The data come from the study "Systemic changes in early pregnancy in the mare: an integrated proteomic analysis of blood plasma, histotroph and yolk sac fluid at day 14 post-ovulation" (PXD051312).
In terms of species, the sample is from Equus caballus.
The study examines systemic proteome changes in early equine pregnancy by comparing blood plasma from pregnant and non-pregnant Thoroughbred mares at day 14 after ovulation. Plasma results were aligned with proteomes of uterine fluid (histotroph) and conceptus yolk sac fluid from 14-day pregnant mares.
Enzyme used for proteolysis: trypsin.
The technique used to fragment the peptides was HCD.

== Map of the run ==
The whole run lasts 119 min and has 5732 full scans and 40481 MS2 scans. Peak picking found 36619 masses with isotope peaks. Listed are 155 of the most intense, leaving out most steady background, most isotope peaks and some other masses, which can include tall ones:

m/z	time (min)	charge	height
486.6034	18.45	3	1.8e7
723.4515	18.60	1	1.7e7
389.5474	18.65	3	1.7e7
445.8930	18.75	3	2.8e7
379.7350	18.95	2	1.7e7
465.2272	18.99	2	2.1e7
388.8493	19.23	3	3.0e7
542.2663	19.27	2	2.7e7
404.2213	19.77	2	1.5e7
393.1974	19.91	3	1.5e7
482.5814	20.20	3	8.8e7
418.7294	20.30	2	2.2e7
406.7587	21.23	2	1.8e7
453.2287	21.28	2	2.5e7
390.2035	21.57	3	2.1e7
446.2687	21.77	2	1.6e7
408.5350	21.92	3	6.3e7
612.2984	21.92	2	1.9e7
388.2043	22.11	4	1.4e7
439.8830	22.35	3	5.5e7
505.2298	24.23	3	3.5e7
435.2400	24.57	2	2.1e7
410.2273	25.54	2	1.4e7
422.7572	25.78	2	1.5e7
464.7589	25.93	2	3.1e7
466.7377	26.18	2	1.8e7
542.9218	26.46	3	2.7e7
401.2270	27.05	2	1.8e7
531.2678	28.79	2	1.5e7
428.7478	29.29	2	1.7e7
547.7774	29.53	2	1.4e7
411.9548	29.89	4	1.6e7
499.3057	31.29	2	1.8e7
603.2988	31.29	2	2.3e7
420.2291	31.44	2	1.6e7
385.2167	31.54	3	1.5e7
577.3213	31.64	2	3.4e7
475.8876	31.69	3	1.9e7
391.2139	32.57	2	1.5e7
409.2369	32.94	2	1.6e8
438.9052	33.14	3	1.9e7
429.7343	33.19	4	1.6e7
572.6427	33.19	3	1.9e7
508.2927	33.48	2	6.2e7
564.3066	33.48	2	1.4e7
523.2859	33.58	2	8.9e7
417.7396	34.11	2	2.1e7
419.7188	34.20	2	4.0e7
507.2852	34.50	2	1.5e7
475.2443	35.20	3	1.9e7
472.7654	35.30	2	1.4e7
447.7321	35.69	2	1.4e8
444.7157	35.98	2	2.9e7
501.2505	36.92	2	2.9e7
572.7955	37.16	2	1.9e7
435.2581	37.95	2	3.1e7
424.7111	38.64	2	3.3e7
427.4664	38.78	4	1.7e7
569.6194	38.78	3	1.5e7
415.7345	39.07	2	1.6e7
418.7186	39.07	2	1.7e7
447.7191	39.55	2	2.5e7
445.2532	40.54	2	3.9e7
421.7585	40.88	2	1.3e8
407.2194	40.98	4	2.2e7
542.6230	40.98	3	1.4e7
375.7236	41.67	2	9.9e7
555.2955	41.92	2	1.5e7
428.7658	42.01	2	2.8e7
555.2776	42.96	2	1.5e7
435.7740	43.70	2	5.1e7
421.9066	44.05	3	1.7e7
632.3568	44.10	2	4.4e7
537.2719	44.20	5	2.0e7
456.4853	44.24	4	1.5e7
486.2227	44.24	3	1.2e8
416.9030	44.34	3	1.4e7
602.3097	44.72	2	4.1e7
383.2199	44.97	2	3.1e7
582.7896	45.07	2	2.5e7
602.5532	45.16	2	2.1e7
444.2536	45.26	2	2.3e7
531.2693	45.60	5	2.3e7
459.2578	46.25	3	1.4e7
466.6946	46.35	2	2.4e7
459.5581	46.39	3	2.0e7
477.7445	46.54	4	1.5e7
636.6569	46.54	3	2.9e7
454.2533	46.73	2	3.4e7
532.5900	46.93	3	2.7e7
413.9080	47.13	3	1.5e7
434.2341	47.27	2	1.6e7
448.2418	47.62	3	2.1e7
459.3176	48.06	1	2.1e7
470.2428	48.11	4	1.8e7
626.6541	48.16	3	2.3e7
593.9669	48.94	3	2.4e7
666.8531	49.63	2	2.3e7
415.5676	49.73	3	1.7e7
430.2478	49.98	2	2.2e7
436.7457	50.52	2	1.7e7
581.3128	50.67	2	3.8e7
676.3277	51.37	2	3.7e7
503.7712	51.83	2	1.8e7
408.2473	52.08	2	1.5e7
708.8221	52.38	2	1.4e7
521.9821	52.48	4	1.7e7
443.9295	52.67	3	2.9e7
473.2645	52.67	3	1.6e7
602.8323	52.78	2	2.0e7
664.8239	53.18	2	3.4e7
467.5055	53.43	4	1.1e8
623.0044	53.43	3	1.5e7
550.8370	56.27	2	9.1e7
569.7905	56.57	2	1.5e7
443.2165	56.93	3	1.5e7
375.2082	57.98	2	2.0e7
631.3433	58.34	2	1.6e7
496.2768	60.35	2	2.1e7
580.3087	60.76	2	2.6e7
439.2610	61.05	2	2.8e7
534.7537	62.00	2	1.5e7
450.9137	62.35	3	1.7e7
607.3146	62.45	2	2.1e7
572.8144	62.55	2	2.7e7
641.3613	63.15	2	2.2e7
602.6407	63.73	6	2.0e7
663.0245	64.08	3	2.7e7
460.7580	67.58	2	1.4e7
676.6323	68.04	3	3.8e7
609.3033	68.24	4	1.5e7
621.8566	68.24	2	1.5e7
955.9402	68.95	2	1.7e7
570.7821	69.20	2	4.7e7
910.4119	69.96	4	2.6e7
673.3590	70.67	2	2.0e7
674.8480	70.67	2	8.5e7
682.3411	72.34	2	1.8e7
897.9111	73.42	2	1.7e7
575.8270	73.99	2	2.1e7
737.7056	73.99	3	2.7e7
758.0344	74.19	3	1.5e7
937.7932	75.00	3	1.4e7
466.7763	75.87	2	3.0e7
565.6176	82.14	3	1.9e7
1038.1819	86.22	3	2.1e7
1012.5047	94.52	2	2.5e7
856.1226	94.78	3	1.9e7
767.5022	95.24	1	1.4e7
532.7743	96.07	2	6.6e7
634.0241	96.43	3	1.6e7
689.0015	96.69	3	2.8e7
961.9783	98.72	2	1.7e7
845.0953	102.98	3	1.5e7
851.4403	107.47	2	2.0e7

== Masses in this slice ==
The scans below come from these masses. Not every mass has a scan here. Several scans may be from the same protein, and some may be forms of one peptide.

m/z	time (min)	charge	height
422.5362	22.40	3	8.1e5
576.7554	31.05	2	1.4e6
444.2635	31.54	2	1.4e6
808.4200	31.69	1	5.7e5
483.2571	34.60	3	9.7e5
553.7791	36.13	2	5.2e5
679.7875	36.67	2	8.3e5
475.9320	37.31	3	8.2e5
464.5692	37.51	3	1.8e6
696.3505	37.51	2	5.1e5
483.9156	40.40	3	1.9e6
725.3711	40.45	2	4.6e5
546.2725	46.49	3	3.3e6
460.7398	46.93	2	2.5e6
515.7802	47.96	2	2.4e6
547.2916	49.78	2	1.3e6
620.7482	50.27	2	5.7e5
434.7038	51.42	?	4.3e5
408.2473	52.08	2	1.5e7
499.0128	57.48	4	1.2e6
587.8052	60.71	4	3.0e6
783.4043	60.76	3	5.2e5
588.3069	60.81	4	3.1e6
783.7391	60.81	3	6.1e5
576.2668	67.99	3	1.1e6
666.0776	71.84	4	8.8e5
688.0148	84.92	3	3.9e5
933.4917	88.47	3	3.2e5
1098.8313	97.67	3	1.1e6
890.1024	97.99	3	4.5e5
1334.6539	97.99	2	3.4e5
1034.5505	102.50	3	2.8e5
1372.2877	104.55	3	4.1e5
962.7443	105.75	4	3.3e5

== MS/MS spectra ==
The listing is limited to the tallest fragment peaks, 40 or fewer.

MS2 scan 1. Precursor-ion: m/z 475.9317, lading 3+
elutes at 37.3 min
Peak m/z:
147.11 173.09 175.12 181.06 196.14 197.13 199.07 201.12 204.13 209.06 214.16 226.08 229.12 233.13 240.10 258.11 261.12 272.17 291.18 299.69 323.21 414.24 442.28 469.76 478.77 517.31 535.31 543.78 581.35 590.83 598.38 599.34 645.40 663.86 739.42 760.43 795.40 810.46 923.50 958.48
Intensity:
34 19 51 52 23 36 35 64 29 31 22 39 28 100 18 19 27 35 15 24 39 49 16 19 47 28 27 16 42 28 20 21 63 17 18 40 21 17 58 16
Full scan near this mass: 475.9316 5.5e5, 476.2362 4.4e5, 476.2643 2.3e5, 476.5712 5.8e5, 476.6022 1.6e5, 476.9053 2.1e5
Proposed sequence: VEQIEAGTPGRLR [very high, 99%]
Source protein: Thioredoxin reductase 1, cytoplasmic (TXNRD1, A0A9L0S254)
Identified fragments: 175.12 y1 | 201.12 a2 | 229.12 b2 | 240.10 int. EAG-H2O | 258.11 int. EAG | 291.18 y5-NH3²⁺ | 299.69 y5²⁺ | 414.24 y8²⁺ | 469.76 y9-H2O²⁺ | 478.77 y9²⁺ | 535.31 y10²⁺ | 581.35 y5-NH3 | 590.83 y11-NH3²⁺ | 598.38 y5 | 599.34 y11²⁺ | 663.86 y12²⁺ | 739.42 y7-NH3 | 810.46 y8-NH3

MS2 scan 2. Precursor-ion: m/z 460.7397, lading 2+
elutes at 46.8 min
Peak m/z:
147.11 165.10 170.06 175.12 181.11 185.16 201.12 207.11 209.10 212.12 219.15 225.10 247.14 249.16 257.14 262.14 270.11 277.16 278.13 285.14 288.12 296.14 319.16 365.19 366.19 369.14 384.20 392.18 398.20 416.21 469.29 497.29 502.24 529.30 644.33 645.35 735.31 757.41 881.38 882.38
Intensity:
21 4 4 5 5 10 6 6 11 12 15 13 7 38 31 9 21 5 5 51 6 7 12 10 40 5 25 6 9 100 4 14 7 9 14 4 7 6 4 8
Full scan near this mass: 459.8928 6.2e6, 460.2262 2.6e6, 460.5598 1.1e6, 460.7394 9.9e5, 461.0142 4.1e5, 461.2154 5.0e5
Proposed sequence: YLDIPGDK [very high, 99%]
Source protein: Thioredoxin reductase 1, cytoplasmic (TXNRD1, A0A9L0S254)
Identified fragments: 147.11 y1 | 249.16 a2 | 262.14 y2 | 270.11 int. PGD | 277.16 b2 | 319.16 y3 | 392.18 b3 | 398.20 y4-H2O | 416.21 y4 | 529.30 y5 | 644.33 y6 | 757.41 y7
Likely co-fragmented peptide: HFVIFC[Carbamidomethyl]AHSMK, 3+, precursor 459.56. Ions: 285.14 b2 | 365.19 y3 | 384.20 b3 | 497.29 b4 | 502.24 y4

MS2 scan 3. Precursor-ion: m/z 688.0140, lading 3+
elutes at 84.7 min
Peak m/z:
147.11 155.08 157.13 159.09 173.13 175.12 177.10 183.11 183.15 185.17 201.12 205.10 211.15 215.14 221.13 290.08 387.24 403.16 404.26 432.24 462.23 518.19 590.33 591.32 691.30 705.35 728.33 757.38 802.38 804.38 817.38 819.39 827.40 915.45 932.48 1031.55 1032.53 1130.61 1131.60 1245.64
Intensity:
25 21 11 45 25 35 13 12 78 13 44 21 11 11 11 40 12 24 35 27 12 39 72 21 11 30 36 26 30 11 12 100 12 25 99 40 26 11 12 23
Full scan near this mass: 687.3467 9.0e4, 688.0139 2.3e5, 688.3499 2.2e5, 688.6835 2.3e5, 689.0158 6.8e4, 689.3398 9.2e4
Proposed sequence: FGPIC[Carbamidomethyl]EIDVVLNDGETRK [very high, 99%]
Source protein: VPS26 retromer complex component A (VPS26A, A0A9L0TPG2)
Identified fragments: 147.11 y1 | 155.08 int. GP | 177.10 a2 | 183.15 int. PI-CO | 205.10 b2 | 211.15 int. PI | 290.08 int. C[Carbamidomethyl]E | 387.24 y3-NH3 | 403.16 int. IC[Carbamidomethyl]E | 404.26 y3 | 518.19 int. C[Carbamidomethyl]EID | 590.33 y5 | 705.35 y6 | 802.38 y7-NH3 | 817.38 b7 | 819.39 y7 | 915.45 y8-NH3 | 932.48 y8 | 1031.55 y9 | 1130.61 y10 | 1131.60 y10+i | 1245.64 y11

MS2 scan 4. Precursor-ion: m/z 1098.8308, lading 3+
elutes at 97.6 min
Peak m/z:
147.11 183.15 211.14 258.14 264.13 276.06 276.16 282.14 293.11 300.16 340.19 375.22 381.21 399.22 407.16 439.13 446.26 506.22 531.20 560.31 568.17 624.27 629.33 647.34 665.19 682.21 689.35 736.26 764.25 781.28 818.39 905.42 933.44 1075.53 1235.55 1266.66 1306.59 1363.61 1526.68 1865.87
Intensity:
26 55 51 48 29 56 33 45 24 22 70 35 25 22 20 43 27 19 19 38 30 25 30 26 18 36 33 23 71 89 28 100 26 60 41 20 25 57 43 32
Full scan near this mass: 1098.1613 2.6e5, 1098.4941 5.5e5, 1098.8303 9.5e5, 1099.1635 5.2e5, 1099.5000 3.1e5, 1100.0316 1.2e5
Proposed sequence: C[Carbamidomethyl]DYENVPTTVFTPLEYGAC[Carbamidomethyl]GLSEENAVEK isolated at M+2 [very high, 99%]
Source protein: Thioredoxin reductase 1, cytoplasmic (TXNRD1, A0A9L0S254)
Identified fragments: 147.11 y1 | 183.15 int. PL-CO | 211.14 int. PL | 258.14 y2-H2O | 276.06 b2 | 276.16 y2 | 282.14 int. PTT-H2O | 293.11 int. YE | 300.16 int. PTT | 340.19 int. PLE | 375.22 y3 | 399.22 int. VPTT | 407.16 int. YEN | 439.13 b3 | 446.26 y4 | 506.22 int. YENV | 560.31 y5 | 568.17 b4 | 647.34 int. PTTVFT | 665.19 b5-NH3 | 682.21 b5 | 689.35 y6 | 764.25 b6-NH3 | 781.28 b6 | 818.39 y7 | 905.42 y8 | 933.44 y17²⁺ | 1075.53 y10 | 1235.55 y11 | 1306.59 y12 | 1363.61 y13 | 1526.68 y14 | 1865.87 y17

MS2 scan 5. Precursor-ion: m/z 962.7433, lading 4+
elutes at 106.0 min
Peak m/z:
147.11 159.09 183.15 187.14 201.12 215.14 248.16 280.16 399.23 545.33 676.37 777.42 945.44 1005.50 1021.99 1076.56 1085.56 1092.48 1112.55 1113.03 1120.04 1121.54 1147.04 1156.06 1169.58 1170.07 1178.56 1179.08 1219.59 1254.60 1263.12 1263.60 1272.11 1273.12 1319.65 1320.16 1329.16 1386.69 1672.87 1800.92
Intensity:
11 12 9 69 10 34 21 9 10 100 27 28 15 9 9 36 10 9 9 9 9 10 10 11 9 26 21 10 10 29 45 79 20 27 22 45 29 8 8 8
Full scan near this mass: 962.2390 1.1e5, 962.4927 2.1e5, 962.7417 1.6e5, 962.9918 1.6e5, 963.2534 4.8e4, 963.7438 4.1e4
Proposed sequence: TLADAEGDVFRGLQVVEHAC[Carbamidomethyl]SVTSLILGETMPSITK isolated at M+3 [moderate, 70%] or TLADAEGDVFRGLQ[Deamidated]VVEHAC[Carbamidomethyl]SVTSLILGETMPSITK isolated at M+2 [very low, 20%]
Deamidation and a 13C precursor both add about 1 Da.
Source protein: Methylmalonate-semialdehyde/malonate-semialdehyde dehydrogenase [acylating], mitochondrial (ALDH6A1, A0A3Q2KSA1)
Identified fragments for the leading candidate: 147.11 y1 | 187.14 a2 | 201.12 int. VT | 215.14 b2 | 248.16 y2 | 399.23 int. PSIT | 545.33 y5 | 676.37 y6 | 777.42 y7 | 1076.56 y10 | 1120.04 b21-NH3²⁺ | 1219.59 b23-H2O²⁺ | 1263.12 b24-H2O²⁺ | 1263.60 b24-NH3²⁺ | 1272.11 b24²⁺ | 1319.65 b25-H2O²⁺ | 1320.16 b25-H2O²⁺+i | 1800.92 b17

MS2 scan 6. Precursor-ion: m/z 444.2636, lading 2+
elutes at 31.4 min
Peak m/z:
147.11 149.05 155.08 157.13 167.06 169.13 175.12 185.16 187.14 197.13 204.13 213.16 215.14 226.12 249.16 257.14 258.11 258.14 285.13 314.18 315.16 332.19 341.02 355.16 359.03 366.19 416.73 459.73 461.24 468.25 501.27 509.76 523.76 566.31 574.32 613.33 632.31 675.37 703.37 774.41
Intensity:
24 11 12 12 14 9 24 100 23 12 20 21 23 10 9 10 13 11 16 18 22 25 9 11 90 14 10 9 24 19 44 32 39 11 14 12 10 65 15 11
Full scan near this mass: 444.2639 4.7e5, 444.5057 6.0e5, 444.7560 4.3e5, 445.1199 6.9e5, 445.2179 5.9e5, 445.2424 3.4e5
Proposed sequence: VITLEQGK [very high, 99%]
Source protein: Methylmalonate-semialdehyde/malonate-semialdehyde dehydrogenase [acylating], mitochondrial (ALDH6A1, A0A3Q2KSA1)
Identified fragments: 147.11 y1 | 185.16 a2 | 204.13 y2 | 213.16 b2 | 314.18 y3-H2O | 315.16 y3-NH3 | 332.19 y3 | 461.24 y4 | 574.32 y5 | 675.37 y6

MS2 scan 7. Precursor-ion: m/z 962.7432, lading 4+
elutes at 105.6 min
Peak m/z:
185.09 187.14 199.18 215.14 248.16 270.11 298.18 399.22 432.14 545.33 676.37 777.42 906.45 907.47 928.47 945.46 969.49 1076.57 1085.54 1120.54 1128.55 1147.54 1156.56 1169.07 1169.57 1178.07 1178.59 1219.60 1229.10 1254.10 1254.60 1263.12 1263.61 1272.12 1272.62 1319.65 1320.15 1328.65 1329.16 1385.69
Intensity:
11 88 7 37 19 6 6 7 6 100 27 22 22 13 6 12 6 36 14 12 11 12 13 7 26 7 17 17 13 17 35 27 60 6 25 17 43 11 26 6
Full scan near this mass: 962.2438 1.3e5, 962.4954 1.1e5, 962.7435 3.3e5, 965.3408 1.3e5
Proposed sequence: TLADAEGDVFRGLQVVEHAC[Carbamidomethyl]SVTSLILGETMPSITK isolated at M+3 [high, 90%]
Source protein: Methylmalonate-semialdehyde/malonate-semialdehyde dehydrogenase [acylating], mitochondrial (ALDH6A1, A0A3Q2KSA1)
Identified fragments: 185.09 int. PS | 187.14 a2 | 215.14 b2 | 248.16 y2 | 298.18 int. PSI | 399.22 int. PSIT | 545.33 y5 | 676.37 y6 | 777.42 y7 | 906.45 y8 | 945.46 y9-H2O | 969.49 b18²⁺ | 1076.57 y10 | 1128.55 b21²⁺ | 1169.07 b22-H2O²⁺ | 1169.57 b22-NH3²⁺ | 1178.07 b22²⁺ | 1219.60 b23-H2O²⁺ | 1263.12 b24-H2O²⁺ | 1263.61 b24-NH3²⁺ | 1272.12 b24²⁺ | 1272.62 b24²⁺+i | 1319.65 b25-H2O²⁺ | 1320.15 b25-NH3²⁺ | 1328.65 b25²⁺

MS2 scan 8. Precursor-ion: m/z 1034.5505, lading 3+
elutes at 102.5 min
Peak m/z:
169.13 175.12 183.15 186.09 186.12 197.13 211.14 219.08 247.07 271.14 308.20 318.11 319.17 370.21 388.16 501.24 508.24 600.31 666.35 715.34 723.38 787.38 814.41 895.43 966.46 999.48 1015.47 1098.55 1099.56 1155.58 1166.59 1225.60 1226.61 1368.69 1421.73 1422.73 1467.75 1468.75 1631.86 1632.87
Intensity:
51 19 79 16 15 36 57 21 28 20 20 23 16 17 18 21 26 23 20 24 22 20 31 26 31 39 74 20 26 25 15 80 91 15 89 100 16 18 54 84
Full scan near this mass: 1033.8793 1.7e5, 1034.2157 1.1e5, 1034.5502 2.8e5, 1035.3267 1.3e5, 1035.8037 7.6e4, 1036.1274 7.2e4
Proposed sequence: YSHLVDVGQVGVNVPIPVPLPMFSFSGSR isolated at M+3 [very high, 99%]
Source protein: Methylmalonate-semialdehyde/malonate-semialdehyde dehydrogenase [acylating], mitochondrial (ALDH6A1, A0A3Q2KSA1)
Identified fragments: 169.13 int. VP-CO | 175.12 y1 | 183.15 int. PI-CO | 186.09 int. GQ | 197.13 int. VP | 211.14 int. PI | 271.14 int. GVN | 308.20 int. PIP | 319.17 y3 | 370.21 int. VGVN | 388.16 b3 | 501.24 b4 | 508.24 y9²⁺ | 600.31 b5 | 715.34 b6 | 787.38 y7 | 814.41 b7 | 999.48 b9 | 1015.47 y9 | 1098.55 b10 | 1099.56 b10+i | 1155.58 b11 | 1225.60 y11 | 1226.61 y11+i | 1368.69 b13 | 1421.73 y13 | 1422.73 y13+i | 1467.75 b14 | 1468.75 b14+i | 1631.86 y15 | 1632.87 y15+i

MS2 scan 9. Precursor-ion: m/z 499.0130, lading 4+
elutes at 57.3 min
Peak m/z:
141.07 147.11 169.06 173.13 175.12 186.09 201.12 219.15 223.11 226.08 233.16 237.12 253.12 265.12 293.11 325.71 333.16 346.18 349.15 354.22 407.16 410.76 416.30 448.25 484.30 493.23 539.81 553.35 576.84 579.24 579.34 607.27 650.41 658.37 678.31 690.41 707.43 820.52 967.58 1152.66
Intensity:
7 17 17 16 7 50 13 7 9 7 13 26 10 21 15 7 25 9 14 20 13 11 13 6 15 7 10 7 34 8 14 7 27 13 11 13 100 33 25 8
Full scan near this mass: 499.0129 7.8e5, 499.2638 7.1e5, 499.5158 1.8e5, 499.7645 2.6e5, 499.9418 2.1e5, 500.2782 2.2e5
Proposed sequence: VTYENAYGQFIGPHRIK [very high, 99%]
Source protein: Thioredoxin reductase 1, cytoplasmic (TXNRD1, A0A9L0S254)
Identified fragments: 147.11 y1 | 173.13 a2 | 186.09 int. NA | 201.12 b2 | 237.12 int. TY-CO | 265.12 int. TY | 293.11 int. YE | 325.71 y5²⁺ | 333.16 int. GQF | 346.18 b3-H2O | 349.15 int. NAY | 354.22 y6²⁺ | 407.16 int. YEN | 410.76 y7²⁺ | 416.30 y3 | 484.30 y8²⁺ | 493.23 b4 | 539.81 y9-NH3²⁺ | 553.35 y4 | 576.84 y10²⁺ | 607.27 b5 | 650.41 y5 | 658.37 y11²⁺ | 678.31 b6 | 690.41 y6-NH3 | 707.43 y6 | 820.52 y7 | 967.58 y8 | 1152.66 y10

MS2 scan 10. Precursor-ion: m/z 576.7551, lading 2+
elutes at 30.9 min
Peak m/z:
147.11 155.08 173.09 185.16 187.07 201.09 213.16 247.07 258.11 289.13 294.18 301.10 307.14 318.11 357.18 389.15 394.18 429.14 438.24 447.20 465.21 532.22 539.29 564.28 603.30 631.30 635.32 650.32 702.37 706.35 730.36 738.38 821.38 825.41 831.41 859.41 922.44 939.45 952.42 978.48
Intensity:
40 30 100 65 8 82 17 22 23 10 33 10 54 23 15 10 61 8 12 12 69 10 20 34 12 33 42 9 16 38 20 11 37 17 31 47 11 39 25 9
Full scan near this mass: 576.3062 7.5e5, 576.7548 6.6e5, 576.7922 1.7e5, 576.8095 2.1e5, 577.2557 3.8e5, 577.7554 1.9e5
Proposed sequence: AEMDAAVASC[Carbamidomethyl]K [very high, 99%]
Source protein: Methylmalonate-semialdehyde/malonate-semialdehyde dehydrogenase [acylating], mitochondrial (ALDH6A1, A0A3Q2KSA1)
Identified fragments: 147.11 y1 | 173.09 a2 | 187.07 int. DA | 201.09 b2 | 247.07 int. MD | 258.11 int. DAA | 289.13 y2-H2O | 307.14 y2 | 318.11 int. MDA | 357.18 int. DAAV | 389.15 int. MDAA | 394.18 y3 | 429.14 b4-H2O | 447.20 y4-H2O | 465.21 y4 | 564.28 y5 | 635.32 y6 | 706.35 y7 | 821.38 y8 | 952.42 y9
Likely co-fragmented peptide: IVNSAQTGSFK, 2+, precursor 576.31. Ions: 213.16 b2 | 294.18 y2 | 438.24 y4 | 539.29 y5 | 738.38 y7 | 825.41 y8 | 939.45 y9

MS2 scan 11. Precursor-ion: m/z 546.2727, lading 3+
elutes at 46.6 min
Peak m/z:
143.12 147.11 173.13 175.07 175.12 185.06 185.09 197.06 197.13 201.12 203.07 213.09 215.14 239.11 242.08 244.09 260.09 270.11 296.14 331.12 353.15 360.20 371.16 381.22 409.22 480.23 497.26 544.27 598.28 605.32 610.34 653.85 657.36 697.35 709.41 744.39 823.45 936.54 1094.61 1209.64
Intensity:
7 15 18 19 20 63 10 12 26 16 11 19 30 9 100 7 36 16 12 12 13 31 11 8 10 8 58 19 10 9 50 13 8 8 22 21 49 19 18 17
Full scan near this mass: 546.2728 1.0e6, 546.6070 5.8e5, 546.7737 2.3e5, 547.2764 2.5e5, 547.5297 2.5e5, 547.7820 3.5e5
Proposed sequence: DSGAPDGTLNVIHGQR [very high, 99%]
Source protein: Methylmalonate-semialdehyde/malonate-semialdehyde dehydrogenase [acylating], mitochondrial (ALDH6A1, A0A3Q2KSA1)
Identified fragments: 175.07 a2 | 175.12 y1 | 185.06 b2-H2O | 185.09 int. PD-CO | 197.13 int. TL-H2O | 203.07 b2 | 213.09 int. PD | 215.14 int. TL | 242.08 b3-H2O | 260.09 b3 | 270.11 int. PDG | 331.12 b4 | 360.20 y3 | 371.16 int. PDGT | 480.23 y4-NH3 | 497.26 y4 | 598.28 int. PDGTLN | 605.32 y11²⁺ | 610.34 y5 | 653.85 y12²⁺ | 709.41 y6 | 823.45 y7 | 936.54 y8 | 1094.61 y10 | 1209.64 y11

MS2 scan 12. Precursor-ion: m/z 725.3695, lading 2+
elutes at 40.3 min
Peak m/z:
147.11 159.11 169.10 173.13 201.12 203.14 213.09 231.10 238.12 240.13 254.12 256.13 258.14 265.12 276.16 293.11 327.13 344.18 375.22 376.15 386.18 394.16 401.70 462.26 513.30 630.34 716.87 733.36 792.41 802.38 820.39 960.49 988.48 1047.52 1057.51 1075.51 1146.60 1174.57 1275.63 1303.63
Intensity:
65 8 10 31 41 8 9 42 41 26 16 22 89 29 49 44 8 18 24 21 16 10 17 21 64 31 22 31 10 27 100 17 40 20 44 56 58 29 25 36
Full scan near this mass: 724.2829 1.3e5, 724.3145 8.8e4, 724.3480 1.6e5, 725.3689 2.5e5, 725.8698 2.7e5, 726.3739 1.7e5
Proposed sequence: NRDVTFSPASVEK [very high, 99%]
Source protein: Mesencephalic astrocyte derived neurotrophic factor (MANF, F6U999)
Identified fragments: 147.11 y1 | 169.10 int. PA | 173.13 int. VT-CO | 201.12 int. VT | 238.12 int. SPA-H2O | 254.12 b2-NH3 | 256.13 int. SPA | 258.14 y2-H2O | 276.16 y2 | 375.22 y3 | 386.18 b3 | 401.70 b7-H2O²⁺ | 462.26 y4 | 630.34 y6 | 733.36 b6 | 802.38 b7-H2O | 820.39 b7 | 960.49 a9 | 988.48 b9 | 1047.52 a10 | 1057.51 b10-H2O | 1075.51 b10 | 1174.57 b11 | 1275.63 a12 | 1303.63 b12

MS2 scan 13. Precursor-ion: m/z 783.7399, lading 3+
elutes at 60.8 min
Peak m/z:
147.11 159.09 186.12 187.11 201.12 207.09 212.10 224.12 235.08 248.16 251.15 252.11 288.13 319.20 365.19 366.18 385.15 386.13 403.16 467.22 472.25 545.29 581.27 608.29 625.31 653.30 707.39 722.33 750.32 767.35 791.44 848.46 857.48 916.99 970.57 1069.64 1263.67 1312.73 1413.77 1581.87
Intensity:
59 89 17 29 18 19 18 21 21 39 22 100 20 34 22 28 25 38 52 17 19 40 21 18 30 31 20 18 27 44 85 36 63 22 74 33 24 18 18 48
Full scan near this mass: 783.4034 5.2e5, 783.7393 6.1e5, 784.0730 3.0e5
Proposed sequence: WTDIHNPATNEVIGRVPEATK isolated at M+1 [very high, 99%]
Source protein: Methylmalonate-semialdehyde/malonate-semialdehyde dehydrogenase [acylating], mitochondrial (ALDH6A1, A0A3Q2KSA1)
Identified fragments: 147.11 y1 | 159.09 Imm-W | 212.10 int. NP | 224.12 int. HN-CO | 248.16 y2 | 251.15 int. IH | 252.11 int. HN | 288.13 b2 | 319.20 y3 | 365.19 int. IHN | 366.18 int. DIH | 385.15 b3-H2O | 403.16 b3 | 467.22 int. TDIH | 545.29 y5 | 625.31 a5 | 653.30 b5 | 707.39 y13²⁺ | 750.32 b6-NH3 | 767.35 b6 | 791.44 y15²⁺ | 848.46 y16²⁺ | 857.48 y8 | 916.99 y17²⁺ | 970.57 y9 | 1069.64 y10 | 1312.73 y12 | 1413.77 y13 | 1581.87 y15

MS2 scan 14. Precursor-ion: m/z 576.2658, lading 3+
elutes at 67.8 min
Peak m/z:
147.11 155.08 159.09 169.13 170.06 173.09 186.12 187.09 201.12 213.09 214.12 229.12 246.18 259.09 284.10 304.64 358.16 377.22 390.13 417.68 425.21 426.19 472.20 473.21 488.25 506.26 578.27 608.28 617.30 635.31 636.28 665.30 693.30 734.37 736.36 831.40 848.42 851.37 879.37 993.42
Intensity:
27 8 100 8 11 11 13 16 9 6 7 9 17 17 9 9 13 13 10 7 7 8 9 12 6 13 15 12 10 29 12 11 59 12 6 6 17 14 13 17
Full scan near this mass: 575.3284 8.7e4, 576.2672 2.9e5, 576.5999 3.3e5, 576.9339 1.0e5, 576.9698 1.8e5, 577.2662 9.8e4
Proposed sequence: DSRNYGWNVEEMVK [very high, 99%]
Source protein: Thioredoxin reductase 1, cytoplasmic (TXNRD1, A0A9L0S254)
Identified fragments: 147.11 y1 | 159.09 Imm-W | 186.12 int. NV-CO | 201.12 int. VE-CO | 214.12 int. NV | 229.12 int. VE | 246.18 y2 | 259.09 int. EE | 358.16 int. VEE | 377.22 y3 | 390.13 int. EEM | 472.20 int. NVEE | 473.21 b4 | 488.25 y4-H2O | 506.26 y4 | 608.28 a5 | 617.30 y5-H2O | 635.31 y5 | 636.28 b5 | 665.30 a6 | 693.30 b6 | 734.37 y6 | 831.40 y7-NH3 | 848.42 y7 | 879.37 b7 | 993.42 b8

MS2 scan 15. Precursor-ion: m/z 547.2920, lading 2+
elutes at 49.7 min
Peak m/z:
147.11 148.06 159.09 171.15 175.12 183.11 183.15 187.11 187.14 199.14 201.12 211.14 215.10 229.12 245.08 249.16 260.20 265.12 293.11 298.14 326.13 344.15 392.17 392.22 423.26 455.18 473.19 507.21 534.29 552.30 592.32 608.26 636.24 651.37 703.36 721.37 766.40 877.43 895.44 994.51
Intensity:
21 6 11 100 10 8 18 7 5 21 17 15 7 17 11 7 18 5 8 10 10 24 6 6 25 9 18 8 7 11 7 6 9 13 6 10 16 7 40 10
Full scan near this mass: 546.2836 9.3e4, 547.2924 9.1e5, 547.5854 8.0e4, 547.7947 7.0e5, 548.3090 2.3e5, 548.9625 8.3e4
Proposed sequence: VVEDVEYLK [very high, 99%]
Source protein: NADH dehydrogenase [ubiquinone] 1 alpha subcomplex subunit 10, mitochondrial (K9K3S9)
Identified fragments: 147.11 y1 | 171.15 a2 | 187.11 int. DV-CO | 199.14 b2 | 201.12 int. VE-CO | 215.10 int. DV | 229.12 int. VE | 245.08 int. ED | 260.20 y2 | 265.12 int. EY-CO | 293.11 int. EY | 326.13 int. VED-H2O | 344.15 int. VED | 423.26 y3 | 473.19 int. EDVE | 507.21 int. DVEY | 534.29 y4-H2O | 552.30 y4 | 651.37 y5 | 766.40 y6 | 877.43 y7-H2O | 895.44 y7 | 994.51 y8

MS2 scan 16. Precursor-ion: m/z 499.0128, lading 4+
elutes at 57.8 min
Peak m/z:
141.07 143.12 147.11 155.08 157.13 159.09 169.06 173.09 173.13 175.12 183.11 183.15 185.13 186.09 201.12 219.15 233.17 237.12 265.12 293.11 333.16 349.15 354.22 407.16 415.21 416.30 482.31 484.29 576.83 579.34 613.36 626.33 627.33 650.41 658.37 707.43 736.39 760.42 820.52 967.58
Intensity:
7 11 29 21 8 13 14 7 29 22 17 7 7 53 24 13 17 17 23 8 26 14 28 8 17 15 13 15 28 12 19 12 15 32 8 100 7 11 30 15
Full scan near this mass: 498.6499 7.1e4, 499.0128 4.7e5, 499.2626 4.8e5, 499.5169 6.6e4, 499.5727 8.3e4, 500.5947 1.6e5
The same precursor as scan 9 and at about the same time. The peaks in common include scan 9's y5, y6, y6²⁺, y7, y8, y8²⁺, y10²⁺ and y11²⁺.
Proposed sequence: VTYENAYGQFIGPHRIK [very high, 99%]
Source protein: Thioredoxin reductase 1, cytoplasmic (TXNRD1, A0A9L0S254)
Identified fragments: 147.11 y1 | 155.08 int. GP | 173.13 a2 | 183.11 b2-H2O | 186.09 int. NA | 201.12 b2 | 237.12 int. TY-CO | 265.12 int. TY | 293.11 int. YE | 333.16 int. GQF | 349.15 int. NAY | 354.22 y6²⁺ | 407.16 int. YEN | 416.30 y3 | 484.29 y8²⁺ | 576.83 y10²⁺ | 650.41 y5 | 658.37 y11²⁺ | 707.43 y6 | 820.52 y7 | 967.58 y8

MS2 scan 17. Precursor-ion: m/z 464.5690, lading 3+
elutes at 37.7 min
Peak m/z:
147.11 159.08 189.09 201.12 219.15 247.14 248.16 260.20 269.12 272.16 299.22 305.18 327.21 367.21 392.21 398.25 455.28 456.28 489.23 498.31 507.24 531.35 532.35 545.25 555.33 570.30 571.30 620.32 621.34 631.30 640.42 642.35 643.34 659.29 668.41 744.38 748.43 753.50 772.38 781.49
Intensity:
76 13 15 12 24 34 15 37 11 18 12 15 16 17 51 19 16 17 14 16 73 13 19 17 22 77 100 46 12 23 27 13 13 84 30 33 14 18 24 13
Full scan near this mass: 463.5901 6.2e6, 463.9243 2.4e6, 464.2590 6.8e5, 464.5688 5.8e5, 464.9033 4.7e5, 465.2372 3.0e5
Proposed sequence: ERVC[Carbamidomethyl]NLIDSGTK [very high, 99%]
Source protein: Methylmalonate-semialdehyde/malonate-semialdehyde dehydrogenase [acylating], mitochondrial (ALDH6A1, A0A3Q2KSA1)
Identified fragments: 147.11 y1 | 248.16 y2 | 269.12 b2-NH3 | 305.18 y3 | 367.21 y7²⁺ | 392.21 y4 | 489.23 y5-H2O | 507.24 y5 | 545.25 b4 | 620.32 y6 | 631.30 a5 | 659.29 b5 | 744.38 a6 | 772.38 b6
Likely co-fragmented peptide: RAVAGDASESALLK, 3+, precursor 463.26. Ions: 260.20 y2 | 327.21 b3 | 398.25 b4 | 455.28 b5 | 531.35 y5 | 570.30 b6

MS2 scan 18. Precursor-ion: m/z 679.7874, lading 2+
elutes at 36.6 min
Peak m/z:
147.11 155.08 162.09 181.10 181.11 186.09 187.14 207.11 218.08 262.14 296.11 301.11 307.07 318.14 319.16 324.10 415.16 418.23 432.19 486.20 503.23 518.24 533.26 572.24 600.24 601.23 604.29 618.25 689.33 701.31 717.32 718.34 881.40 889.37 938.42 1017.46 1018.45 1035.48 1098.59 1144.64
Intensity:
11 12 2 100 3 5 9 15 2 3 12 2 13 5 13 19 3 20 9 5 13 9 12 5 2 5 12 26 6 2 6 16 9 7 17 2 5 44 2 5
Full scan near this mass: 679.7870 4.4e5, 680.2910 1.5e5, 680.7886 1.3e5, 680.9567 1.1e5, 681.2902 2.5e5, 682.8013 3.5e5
Proposed sequence: YC[Carbamidomethyl]PGYNADVGDK [very high, 99%]
Source protein: NADH dehydrogenase [ubiquinone] 1 alpha subcomplex subunit 10, mitochondrial (K9K3S9)
Identified fragments: 147.11 y1 | 155.08 int. PG | 186.09 int. NA | 262.14 y2 | 296.11 a2 | 301.11 int. NAD | 318.14 int. PGY | 319.16 y3 | 324.10 b2 | 418.23 y4 | 432.19 int. PGYN | 503.23 int. PGYNA | 518.24 y10²⁺ | 533.26 y5 | 604.29 y6 | 618.25 int. PGYNAD | 701.31 y7-NH3 | 718.34 y7 | 881.40 y8 | 938.42 y9 | 1017.46 y10-H2O | 1018.45 y10-NH3 | 1035.48 y10

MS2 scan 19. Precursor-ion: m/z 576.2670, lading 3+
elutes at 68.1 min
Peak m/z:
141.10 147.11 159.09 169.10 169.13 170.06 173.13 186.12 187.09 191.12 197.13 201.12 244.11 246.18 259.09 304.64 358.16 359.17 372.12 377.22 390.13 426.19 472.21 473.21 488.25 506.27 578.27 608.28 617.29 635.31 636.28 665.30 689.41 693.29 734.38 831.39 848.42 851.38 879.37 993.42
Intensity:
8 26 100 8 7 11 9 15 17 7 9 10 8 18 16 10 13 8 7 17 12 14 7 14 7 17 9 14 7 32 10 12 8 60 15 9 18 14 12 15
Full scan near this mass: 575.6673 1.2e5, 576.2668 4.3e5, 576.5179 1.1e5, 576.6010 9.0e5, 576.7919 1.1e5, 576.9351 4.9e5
Same precursor as scan 14 and at about the same time. Shared peaks include scan 14's b8, y1, y2, y3, y4, y5, y6 and y7.
Proposed sequence: DSRNYGWNVEEMVK [very high, 99%]
Source protein: Thioredoxin reductase 1, cytoplasmic (TXNRD1, A0A9L0S254)
Identified fragments: 147.11 y1 | 159.09 Imm-W | 244.11 int. GW | 246.18 y2 | 259.09 int. EE | 359.17 b3 | 372.12 int. EEM-H2O | 377.22 y3 | 390.13 int. EEM | 472.21 int. NVEE | 473.21 b4 | 488.25 y4-H2O | 506.27 y4 | 608.28 a5 | 617.29 y5-H2O | 635.31 y5 | 636.28 b5 | 665.30 a6 | 693.29 b6 | 734.38 y6 | 831.39 y7-NH3 | 848.42 y7 | 851.38 a7 | 879.37 b7 | 993.42 b8

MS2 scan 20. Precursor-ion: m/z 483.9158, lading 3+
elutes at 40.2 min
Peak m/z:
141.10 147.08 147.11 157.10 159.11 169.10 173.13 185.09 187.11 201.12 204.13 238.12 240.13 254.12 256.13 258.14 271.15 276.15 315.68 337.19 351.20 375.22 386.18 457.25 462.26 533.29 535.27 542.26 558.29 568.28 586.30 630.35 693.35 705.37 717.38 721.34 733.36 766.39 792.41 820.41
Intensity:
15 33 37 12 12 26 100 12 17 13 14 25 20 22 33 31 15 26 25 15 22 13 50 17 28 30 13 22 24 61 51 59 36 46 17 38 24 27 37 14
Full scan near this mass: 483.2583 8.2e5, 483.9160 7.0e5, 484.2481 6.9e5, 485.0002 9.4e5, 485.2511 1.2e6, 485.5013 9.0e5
Same neutral mass as scan 12, at another charge and at about the same time. Shared peaks include that scan's b3, b6, y1, y2, y3, y4 and y6.
Proposed sequence: NRDVTFSPASVEK [very high, 99%]
Source protein: Mesencephalic astrocyte derived neurotrophic factor (MANF, F6U999)
Identified fragments: 141.10 int. PA-CO | 147.11 y1 | 157.10 int. SP-CO | 159.11 int. SV-CO | 169.10 int. PA | 173.13 int. VT-CO | 185.09 int. SP | 187.11 int. SV | 201.12 int. VT | 238.12 int. SPA-H2O | 254.12 b2-NH3 | 256.13 int. SPA | 258.14 y2-H2O | 271.15 b2 | 276.15 y2 | 315.68 y6²⁺ | 375.22 y3 | 386.18 b3 | 462.26 y4 | 533.29 y5 | 568.28 b5-H2O | 586.30 b5 | 630.35 y6 | 705.37 a6 | 717.38 y7 | 733.36 b6

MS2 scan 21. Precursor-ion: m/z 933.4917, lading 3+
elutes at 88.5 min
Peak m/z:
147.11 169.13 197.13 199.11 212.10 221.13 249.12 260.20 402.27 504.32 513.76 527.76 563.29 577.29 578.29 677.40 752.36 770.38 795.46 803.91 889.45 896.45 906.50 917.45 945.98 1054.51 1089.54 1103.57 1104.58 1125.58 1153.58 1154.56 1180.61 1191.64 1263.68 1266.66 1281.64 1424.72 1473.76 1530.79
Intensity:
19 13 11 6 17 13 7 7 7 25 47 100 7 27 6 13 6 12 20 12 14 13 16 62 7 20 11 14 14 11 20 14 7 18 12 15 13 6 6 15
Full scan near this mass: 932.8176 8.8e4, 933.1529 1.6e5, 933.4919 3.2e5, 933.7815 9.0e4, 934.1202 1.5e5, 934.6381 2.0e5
Proposed sequence: DNERVVGFHVLGPNAGEVTQGFAAALK isolated at M+2 [very high, 99%]
Source protein: Thioredoxin reductase 1, cytoplasmic (TXNRD1, A0A9L0S254)
Identified fragments: 147.11 y1 | 212.10 int. PN | 260.20 y2 | 402.27 y4 | 527.76 b9²⁺ | 577.29 b10²⁺ | 677.40 y7 | 752.36 b7-H2O | 770.38 b7 | 889.45 a8 | 896.45 b17²⁺ | 906.50 y9 | 917.45 b8 | 945.98 b18²⁺ | 1054.51 b9 | 1125.58 a10 | 1153.58 b10 | 1191.64 y12 | 1266.66 b11 | 1473.76 y15 | 1530.79 y16

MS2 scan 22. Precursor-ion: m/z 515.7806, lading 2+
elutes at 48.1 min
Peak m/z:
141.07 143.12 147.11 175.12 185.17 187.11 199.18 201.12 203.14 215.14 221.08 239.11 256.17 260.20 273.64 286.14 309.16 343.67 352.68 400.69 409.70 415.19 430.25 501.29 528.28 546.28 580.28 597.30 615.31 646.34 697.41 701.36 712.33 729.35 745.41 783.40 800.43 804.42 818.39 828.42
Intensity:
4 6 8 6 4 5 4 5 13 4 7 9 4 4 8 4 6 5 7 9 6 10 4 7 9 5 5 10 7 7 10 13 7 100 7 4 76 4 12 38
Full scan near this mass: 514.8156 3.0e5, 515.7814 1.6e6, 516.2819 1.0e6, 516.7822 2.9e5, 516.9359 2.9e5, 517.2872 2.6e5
Proposed sequence: not identified

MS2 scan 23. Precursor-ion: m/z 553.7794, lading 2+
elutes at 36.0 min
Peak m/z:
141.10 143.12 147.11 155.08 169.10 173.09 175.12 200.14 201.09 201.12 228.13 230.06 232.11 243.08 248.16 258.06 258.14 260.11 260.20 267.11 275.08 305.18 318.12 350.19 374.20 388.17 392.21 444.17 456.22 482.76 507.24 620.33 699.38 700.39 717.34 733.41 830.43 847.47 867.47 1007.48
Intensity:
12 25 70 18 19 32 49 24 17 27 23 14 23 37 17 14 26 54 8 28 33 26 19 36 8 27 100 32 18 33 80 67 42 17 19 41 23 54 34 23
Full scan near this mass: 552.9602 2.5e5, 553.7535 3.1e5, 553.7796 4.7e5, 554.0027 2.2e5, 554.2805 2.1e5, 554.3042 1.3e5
Relative to scan 17, the neutral mass is about 285.14 Da lighter. The peaks in common include that scan's y1, y2, y3, y4, y5 and y6. Shifted by that mass: scan 17's b4 to 260.11 (b2 here).
Proposed sequence: VC[Carbamidomethyl]NLIDSGTK [very high, 99%]
Source protein: Methylmalonate-semialdehyde/malonate-semialdehyde dehydrogenase [acylating], mitochondrial (ALDH6A1, A0A3Q2KSA1)
Identified fragments: 147.11 y1 | 200.14 int. NL-CO | 228.13 int. NL | 232.11 a2 | 248.16 y2 | 260.11 b2 | 275.08 int. C[Carbamidomethyl]N | 305.18 y3 | 374.20 y4-H2O | 388.17 int. C[Carbamidomethyl]NL | 392.21 y4 | 507.24 y5 | 620.33 y6 | 733.41 y7 | 830.43 y8-NH3 | 1007.48 y9

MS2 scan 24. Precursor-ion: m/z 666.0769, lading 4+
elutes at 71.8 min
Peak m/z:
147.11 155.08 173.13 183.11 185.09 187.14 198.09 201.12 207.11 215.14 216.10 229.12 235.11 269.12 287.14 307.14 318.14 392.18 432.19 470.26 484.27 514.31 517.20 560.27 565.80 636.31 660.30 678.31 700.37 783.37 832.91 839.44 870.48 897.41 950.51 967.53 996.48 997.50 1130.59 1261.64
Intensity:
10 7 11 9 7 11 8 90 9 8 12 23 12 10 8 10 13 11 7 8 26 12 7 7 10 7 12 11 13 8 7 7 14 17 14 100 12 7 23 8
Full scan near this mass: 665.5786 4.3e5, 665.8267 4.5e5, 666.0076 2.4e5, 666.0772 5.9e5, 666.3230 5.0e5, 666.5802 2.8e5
Proposed sequence: no confident match

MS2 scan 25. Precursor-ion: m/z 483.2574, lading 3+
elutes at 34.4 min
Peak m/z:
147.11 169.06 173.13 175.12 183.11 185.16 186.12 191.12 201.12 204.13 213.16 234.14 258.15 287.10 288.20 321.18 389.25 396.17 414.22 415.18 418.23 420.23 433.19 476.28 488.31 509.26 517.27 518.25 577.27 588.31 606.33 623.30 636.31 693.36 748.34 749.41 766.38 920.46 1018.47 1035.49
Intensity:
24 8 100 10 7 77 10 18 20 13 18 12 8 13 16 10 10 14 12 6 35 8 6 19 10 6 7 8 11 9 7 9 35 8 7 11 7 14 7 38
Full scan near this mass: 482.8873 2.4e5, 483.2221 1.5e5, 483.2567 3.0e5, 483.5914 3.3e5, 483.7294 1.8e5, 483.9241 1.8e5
Proposed sequence: VITVDGNIC[Carbamidomethyl]SGKGK [very high, 99%]
Source protein: NADH dehydrogenase [ubiquinone] 1 alpha subcomplex subunit 10, mitochondrial (K9K3S9)
Identified fragments: 147.11 y1 | 173.13 int. TV-CO | 183.11 int. TV-H2O | 185.16 a2 | 186.12 y2-H2O | 201.12 int. TV | 204.13 y2 | 213.16 b2 | 287.10 int. DGN | 389.25 y4 | 433.19 int. C[Carbamidomethyl]SGK | 476.28 y5 | 518.25 y10²⁺ | 636.31 y6 | 920.46 y9 | 1018.47 y10-NH3 | 1035.49 y10

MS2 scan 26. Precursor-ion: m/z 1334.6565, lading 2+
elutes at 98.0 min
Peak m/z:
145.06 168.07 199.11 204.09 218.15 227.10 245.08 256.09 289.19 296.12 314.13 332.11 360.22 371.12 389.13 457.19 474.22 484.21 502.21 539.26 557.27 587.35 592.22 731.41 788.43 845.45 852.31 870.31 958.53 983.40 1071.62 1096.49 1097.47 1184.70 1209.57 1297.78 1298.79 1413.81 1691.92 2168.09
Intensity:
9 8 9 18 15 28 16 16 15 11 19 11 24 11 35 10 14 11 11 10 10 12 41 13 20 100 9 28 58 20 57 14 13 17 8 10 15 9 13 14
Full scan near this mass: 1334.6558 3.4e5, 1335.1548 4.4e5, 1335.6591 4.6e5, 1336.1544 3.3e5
Proposed sequence: GSEDLPESYDYDLIIIGGGSGGLAAAK [very high, 99%]
Source protein: Thioredoxin reductase 1, cytoplasmic (TXNRD1, A0A9L0S254)
Identified fragments: 145.06 b2 | 199.11 int. PE-CO | 218.15 y2 | 227.10 int. PE | 245.08 int. ED | 256.09 b3-H2O | 289.19 y3 | 296.12 int. PES-H2O | 314.13 int. PES | 332.11 int. SED | 360.22 y4 | 371.12 b4-H2O | 389.13 b4 | 474.22 a5 | 484.21 b5-H2O | 502.21 b5 | 587.35 y7 | 592.22 int. PESYD | 731.41 y9 | 788.43 y10 | 845.45 y11 | 958.53 y12 | 1071.62 y13 | 1184.70 y14 | 1297.78 y15 | 1298.79 y15+i

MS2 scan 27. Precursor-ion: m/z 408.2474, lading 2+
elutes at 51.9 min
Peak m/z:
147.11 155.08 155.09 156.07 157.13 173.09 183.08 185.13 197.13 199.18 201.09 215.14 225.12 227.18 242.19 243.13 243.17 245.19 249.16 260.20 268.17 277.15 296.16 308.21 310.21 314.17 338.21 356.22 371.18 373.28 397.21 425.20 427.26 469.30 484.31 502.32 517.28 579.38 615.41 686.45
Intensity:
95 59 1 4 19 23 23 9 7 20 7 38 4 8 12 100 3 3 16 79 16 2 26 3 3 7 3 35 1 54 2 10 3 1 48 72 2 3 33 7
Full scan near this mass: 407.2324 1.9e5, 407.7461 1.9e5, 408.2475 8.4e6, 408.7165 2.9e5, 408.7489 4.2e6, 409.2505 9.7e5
Proposed sequence: unknown

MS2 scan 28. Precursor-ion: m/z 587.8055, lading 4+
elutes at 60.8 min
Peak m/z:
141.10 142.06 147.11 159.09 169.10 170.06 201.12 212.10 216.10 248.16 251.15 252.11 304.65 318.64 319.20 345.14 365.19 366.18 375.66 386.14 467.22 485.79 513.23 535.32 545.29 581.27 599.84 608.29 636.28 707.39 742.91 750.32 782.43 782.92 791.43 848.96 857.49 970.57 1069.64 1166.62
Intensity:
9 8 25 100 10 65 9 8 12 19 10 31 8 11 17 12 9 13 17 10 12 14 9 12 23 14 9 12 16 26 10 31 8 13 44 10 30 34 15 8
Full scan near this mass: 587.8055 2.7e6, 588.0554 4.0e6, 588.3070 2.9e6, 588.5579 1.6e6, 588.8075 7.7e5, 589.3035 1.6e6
Proposed sequence: WTDIHNPATNEVIGRVPEATK [very high, 99%]
Source protein: Methylmalonate-semialdehyde/malonate-semialdehyde dehydrogenase [acylating], mitochondrial (ALDH6A1, A0A3Q2KSA1)
Identified fragments: 141.10 int. PA-CO | 147.11 y1 | 159.09 Imm-W | 169.10 int. PA | 212.10 int. NP | 216.10 int. TN | 248.16 y2 | 251.15 int. IH | 252.11 int. HN | 319.20 y3 | 345.14 int. TNE | 365.19 int. IHN | 366.18 int. DIH | 375.66 b6-NH3²⁺ | 467.22 int. TDIH | 485.79 y9²⁺ | 513.23 int. PATNE | 535.32 y10²⁺ | 545.29 y5 | 599.84 y11²⁺ | 707.39 y13²⁺ | 742.91 y14²⁺ | 750.32 b6-NH3 | 782.43 y15-H2O²⁺ | 782.92 y15-NH3²⁺ | 791.43 y15²⁺ | 857.49 y8 | 970.57 y9 | 1069.64 y10

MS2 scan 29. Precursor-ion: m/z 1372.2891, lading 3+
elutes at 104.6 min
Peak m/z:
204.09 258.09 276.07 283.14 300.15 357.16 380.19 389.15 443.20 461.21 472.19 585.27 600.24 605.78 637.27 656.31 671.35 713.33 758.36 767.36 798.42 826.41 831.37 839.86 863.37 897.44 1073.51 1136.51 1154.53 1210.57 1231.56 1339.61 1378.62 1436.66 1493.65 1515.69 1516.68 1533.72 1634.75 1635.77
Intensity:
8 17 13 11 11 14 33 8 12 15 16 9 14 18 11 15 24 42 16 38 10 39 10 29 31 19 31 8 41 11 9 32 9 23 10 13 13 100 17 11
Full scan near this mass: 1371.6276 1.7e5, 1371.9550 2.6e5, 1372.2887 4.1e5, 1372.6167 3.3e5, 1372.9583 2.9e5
Proposed sequence: unassigned

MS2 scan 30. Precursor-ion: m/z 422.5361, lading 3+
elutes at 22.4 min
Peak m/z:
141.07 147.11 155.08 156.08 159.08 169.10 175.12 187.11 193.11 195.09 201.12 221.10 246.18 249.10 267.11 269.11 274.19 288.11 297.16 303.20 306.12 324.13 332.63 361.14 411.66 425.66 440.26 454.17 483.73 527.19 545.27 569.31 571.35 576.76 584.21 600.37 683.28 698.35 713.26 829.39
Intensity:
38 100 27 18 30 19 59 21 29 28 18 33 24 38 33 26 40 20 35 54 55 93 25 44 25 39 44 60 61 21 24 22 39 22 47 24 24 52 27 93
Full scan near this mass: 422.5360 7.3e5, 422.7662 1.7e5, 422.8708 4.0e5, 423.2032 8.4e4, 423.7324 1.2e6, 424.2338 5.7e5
Proposed sequence: IGEHMEEHGVK [very high, 99%]
Source protein: Thioredoxin reductase 1, cytoplasmic (TXNRD1, A0A9L0S254)
Identified fragments: 147.11 y1 | 246.18 y2 | 303.20 y3 | 306.12 int. GEH-H2O | 324.13 int. GEH | 440.26 y4 | 483.73 y8²⁺ | 527.19 int. EHME | 569.31 y5 | 576.76 y10²⁺ | 698.35 y6 | 829.39 y7

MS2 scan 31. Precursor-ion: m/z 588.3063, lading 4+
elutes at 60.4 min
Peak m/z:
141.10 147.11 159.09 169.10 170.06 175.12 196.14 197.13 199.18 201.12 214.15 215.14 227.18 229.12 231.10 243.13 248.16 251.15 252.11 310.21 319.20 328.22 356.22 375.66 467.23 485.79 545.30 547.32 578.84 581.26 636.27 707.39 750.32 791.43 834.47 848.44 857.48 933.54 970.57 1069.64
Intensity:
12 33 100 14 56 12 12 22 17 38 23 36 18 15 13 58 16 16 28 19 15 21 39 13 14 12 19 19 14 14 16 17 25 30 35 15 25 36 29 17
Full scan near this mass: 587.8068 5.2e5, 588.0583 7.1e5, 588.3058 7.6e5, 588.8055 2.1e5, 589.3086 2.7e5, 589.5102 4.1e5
Proposed sequence: WTDIHNPATNEVIGRVPEATK isolated at M+2 [very high, 99%]
Source protein: Methylmalonate-semialdehyde/malonate-semialdehyde dehydrogenase [acylating], mitochondrial (ALDH6A1, A0A3Q2KSA1)
Identified fragments: 147.11 y1 | 159.09 Imm-W | 248.16 y2 | 319.20 y3 | 375.66 b6-NH3²⁺ | 467.23 int. TDIH | 485.79 y9²⁺ | 545.30 y5 | 707.39 y13²⁺ | 750.32 b6-NH3 | 791.43 y15²⁺ | 857.48 y8 | 970.57 y9 | 1069.64 y10

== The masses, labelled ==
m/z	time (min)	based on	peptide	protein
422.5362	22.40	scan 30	IGEHMEEHGVK	TXNRD1
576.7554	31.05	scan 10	AEMDAAVASC[Carbamidomethyl]K	ALDH6A1
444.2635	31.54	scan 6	VITLEQGK	ALDH6A1
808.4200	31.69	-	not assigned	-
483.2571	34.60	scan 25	VITVDGNIC[Carbamidomethyl]SGKGK	NADH dehydrogenase [ubiquinone] 1 alpha subcomplex subunit 10, mitochondrial (K9K3S9)
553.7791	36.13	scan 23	VC[Carbamidomethyl]NLIDSGTK	ALDH6A1
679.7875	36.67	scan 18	YC[Carbamidomethyl]PGYNADVGDK	NADH dehydrogenase [ubiquinone] 1 alpha subcomplex subunit 10, mitochondrial (K9K3S9)
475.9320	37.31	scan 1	VEQIEAGTPGRLR	TXNRD1
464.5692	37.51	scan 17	ERVC[Carbamidomethyl]NLIDSGTK	ALDH6A1
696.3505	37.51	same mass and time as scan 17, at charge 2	ERVC[Carbamidomethyl]NLIDSGTK	ALDH6A1
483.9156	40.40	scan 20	NRDVTFSPASVEK	MANF
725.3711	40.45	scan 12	NRDVTFSPASVEK	MANF
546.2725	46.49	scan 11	DSGAPDGTLNVIHGQR	ALDH6A1
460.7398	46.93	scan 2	YLDIPGDK	TXNRD1
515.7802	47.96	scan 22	not assigned	-
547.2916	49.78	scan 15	VVEDVEYLK	NADH dehydrogenase [ubiquinone] 1 alpha subcomplex subunit 10, mitochondrial (K9K3S9)
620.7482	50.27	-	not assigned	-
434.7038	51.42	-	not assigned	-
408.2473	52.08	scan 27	not assigned	-
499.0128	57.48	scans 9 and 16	VTYENAYGQFIGPHRIK	TXNRD1
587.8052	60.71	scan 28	WTDIHNPATNEVIGRVPEATK	ALDH6A1
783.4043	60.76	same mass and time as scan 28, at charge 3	WTDIHNPATNEVIGRVPEATK	ALDH6A1
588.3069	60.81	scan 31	WTDIHNPATNEVIGRVPEATK isolated at M+2	ALDH6A1
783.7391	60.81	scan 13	WTDIHNPATNEVIGRVPEATK isolated at M+1	ALDH6A1
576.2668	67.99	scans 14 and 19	DSRNYGWNVEEMVK	TXNRD1
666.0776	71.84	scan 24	not assigned	-
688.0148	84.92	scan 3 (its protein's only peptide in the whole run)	FGPIC[Carbamidomethyl]EIDVVLNDGETRK	VPS26A (rests on one peptide)
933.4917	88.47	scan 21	DNERVVGFHVLGPNAGEVTQGFAAALK isolated at M+2	TXNRD1
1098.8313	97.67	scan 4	C[Carbamidomethyl]DYENVPTTVFTPLEYGAC[Carbamidomethyl]GLSEENAVEK isolated at M+2	TXNRD1
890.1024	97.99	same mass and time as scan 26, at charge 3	GSEDLPESYDYDLIIIGGGSGGLAAAK	TXNRD1
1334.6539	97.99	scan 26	GSEDLPESYDYDLIIIGGGSGGLAAAK	TXNRD1
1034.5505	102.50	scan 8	YSHLVDVGQVGVNVPIPVPLPMFSFSGSR isolated at M+3	ALDH6A1
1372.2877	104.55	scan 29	not assigned	-
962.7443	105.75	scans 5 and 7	TLADAEGDVFRGLQVVEHAC[Carbamidomethyl]SVTSLILGETMPSITK isolated at M+3	ALDH6A1

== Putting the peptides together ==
- Scans 1, 2, 4, 9, 14, 16, 19, 21, 26 and 30: 8 peptides of Thioredoxin reductase 1, cytoplasmic (TXNRD1, A0A9L0S254). These scans cover residues 117-143, 196-209, 239-255, 281-288, 350-360, 370-382, 479-507 and 545-571 of its 601 residues.
- Scans 5, 6, 7, 8, 10, 11, 13, 17, 23, 28 and 31: 8 peptides of Methylmalonate-semialdehyde/malonate-semialdehyde dehydrogenase [acylating], mitochondrial (ALDH6A1, A0A3Q2KSA1). These scans cover residues 56-87, 122-165, 227-242, 365-376 and 460-488 of its 535 residues.
- Scans 15, 18 and 25: 3 peptides of NADH dehydrogenase [ubiquinone] 1 alpha subcomplex subunit 10, mitochondrial (K9K3S9). These scans cover residues 13-26, 223-231 and 293-304 of its 309 residues.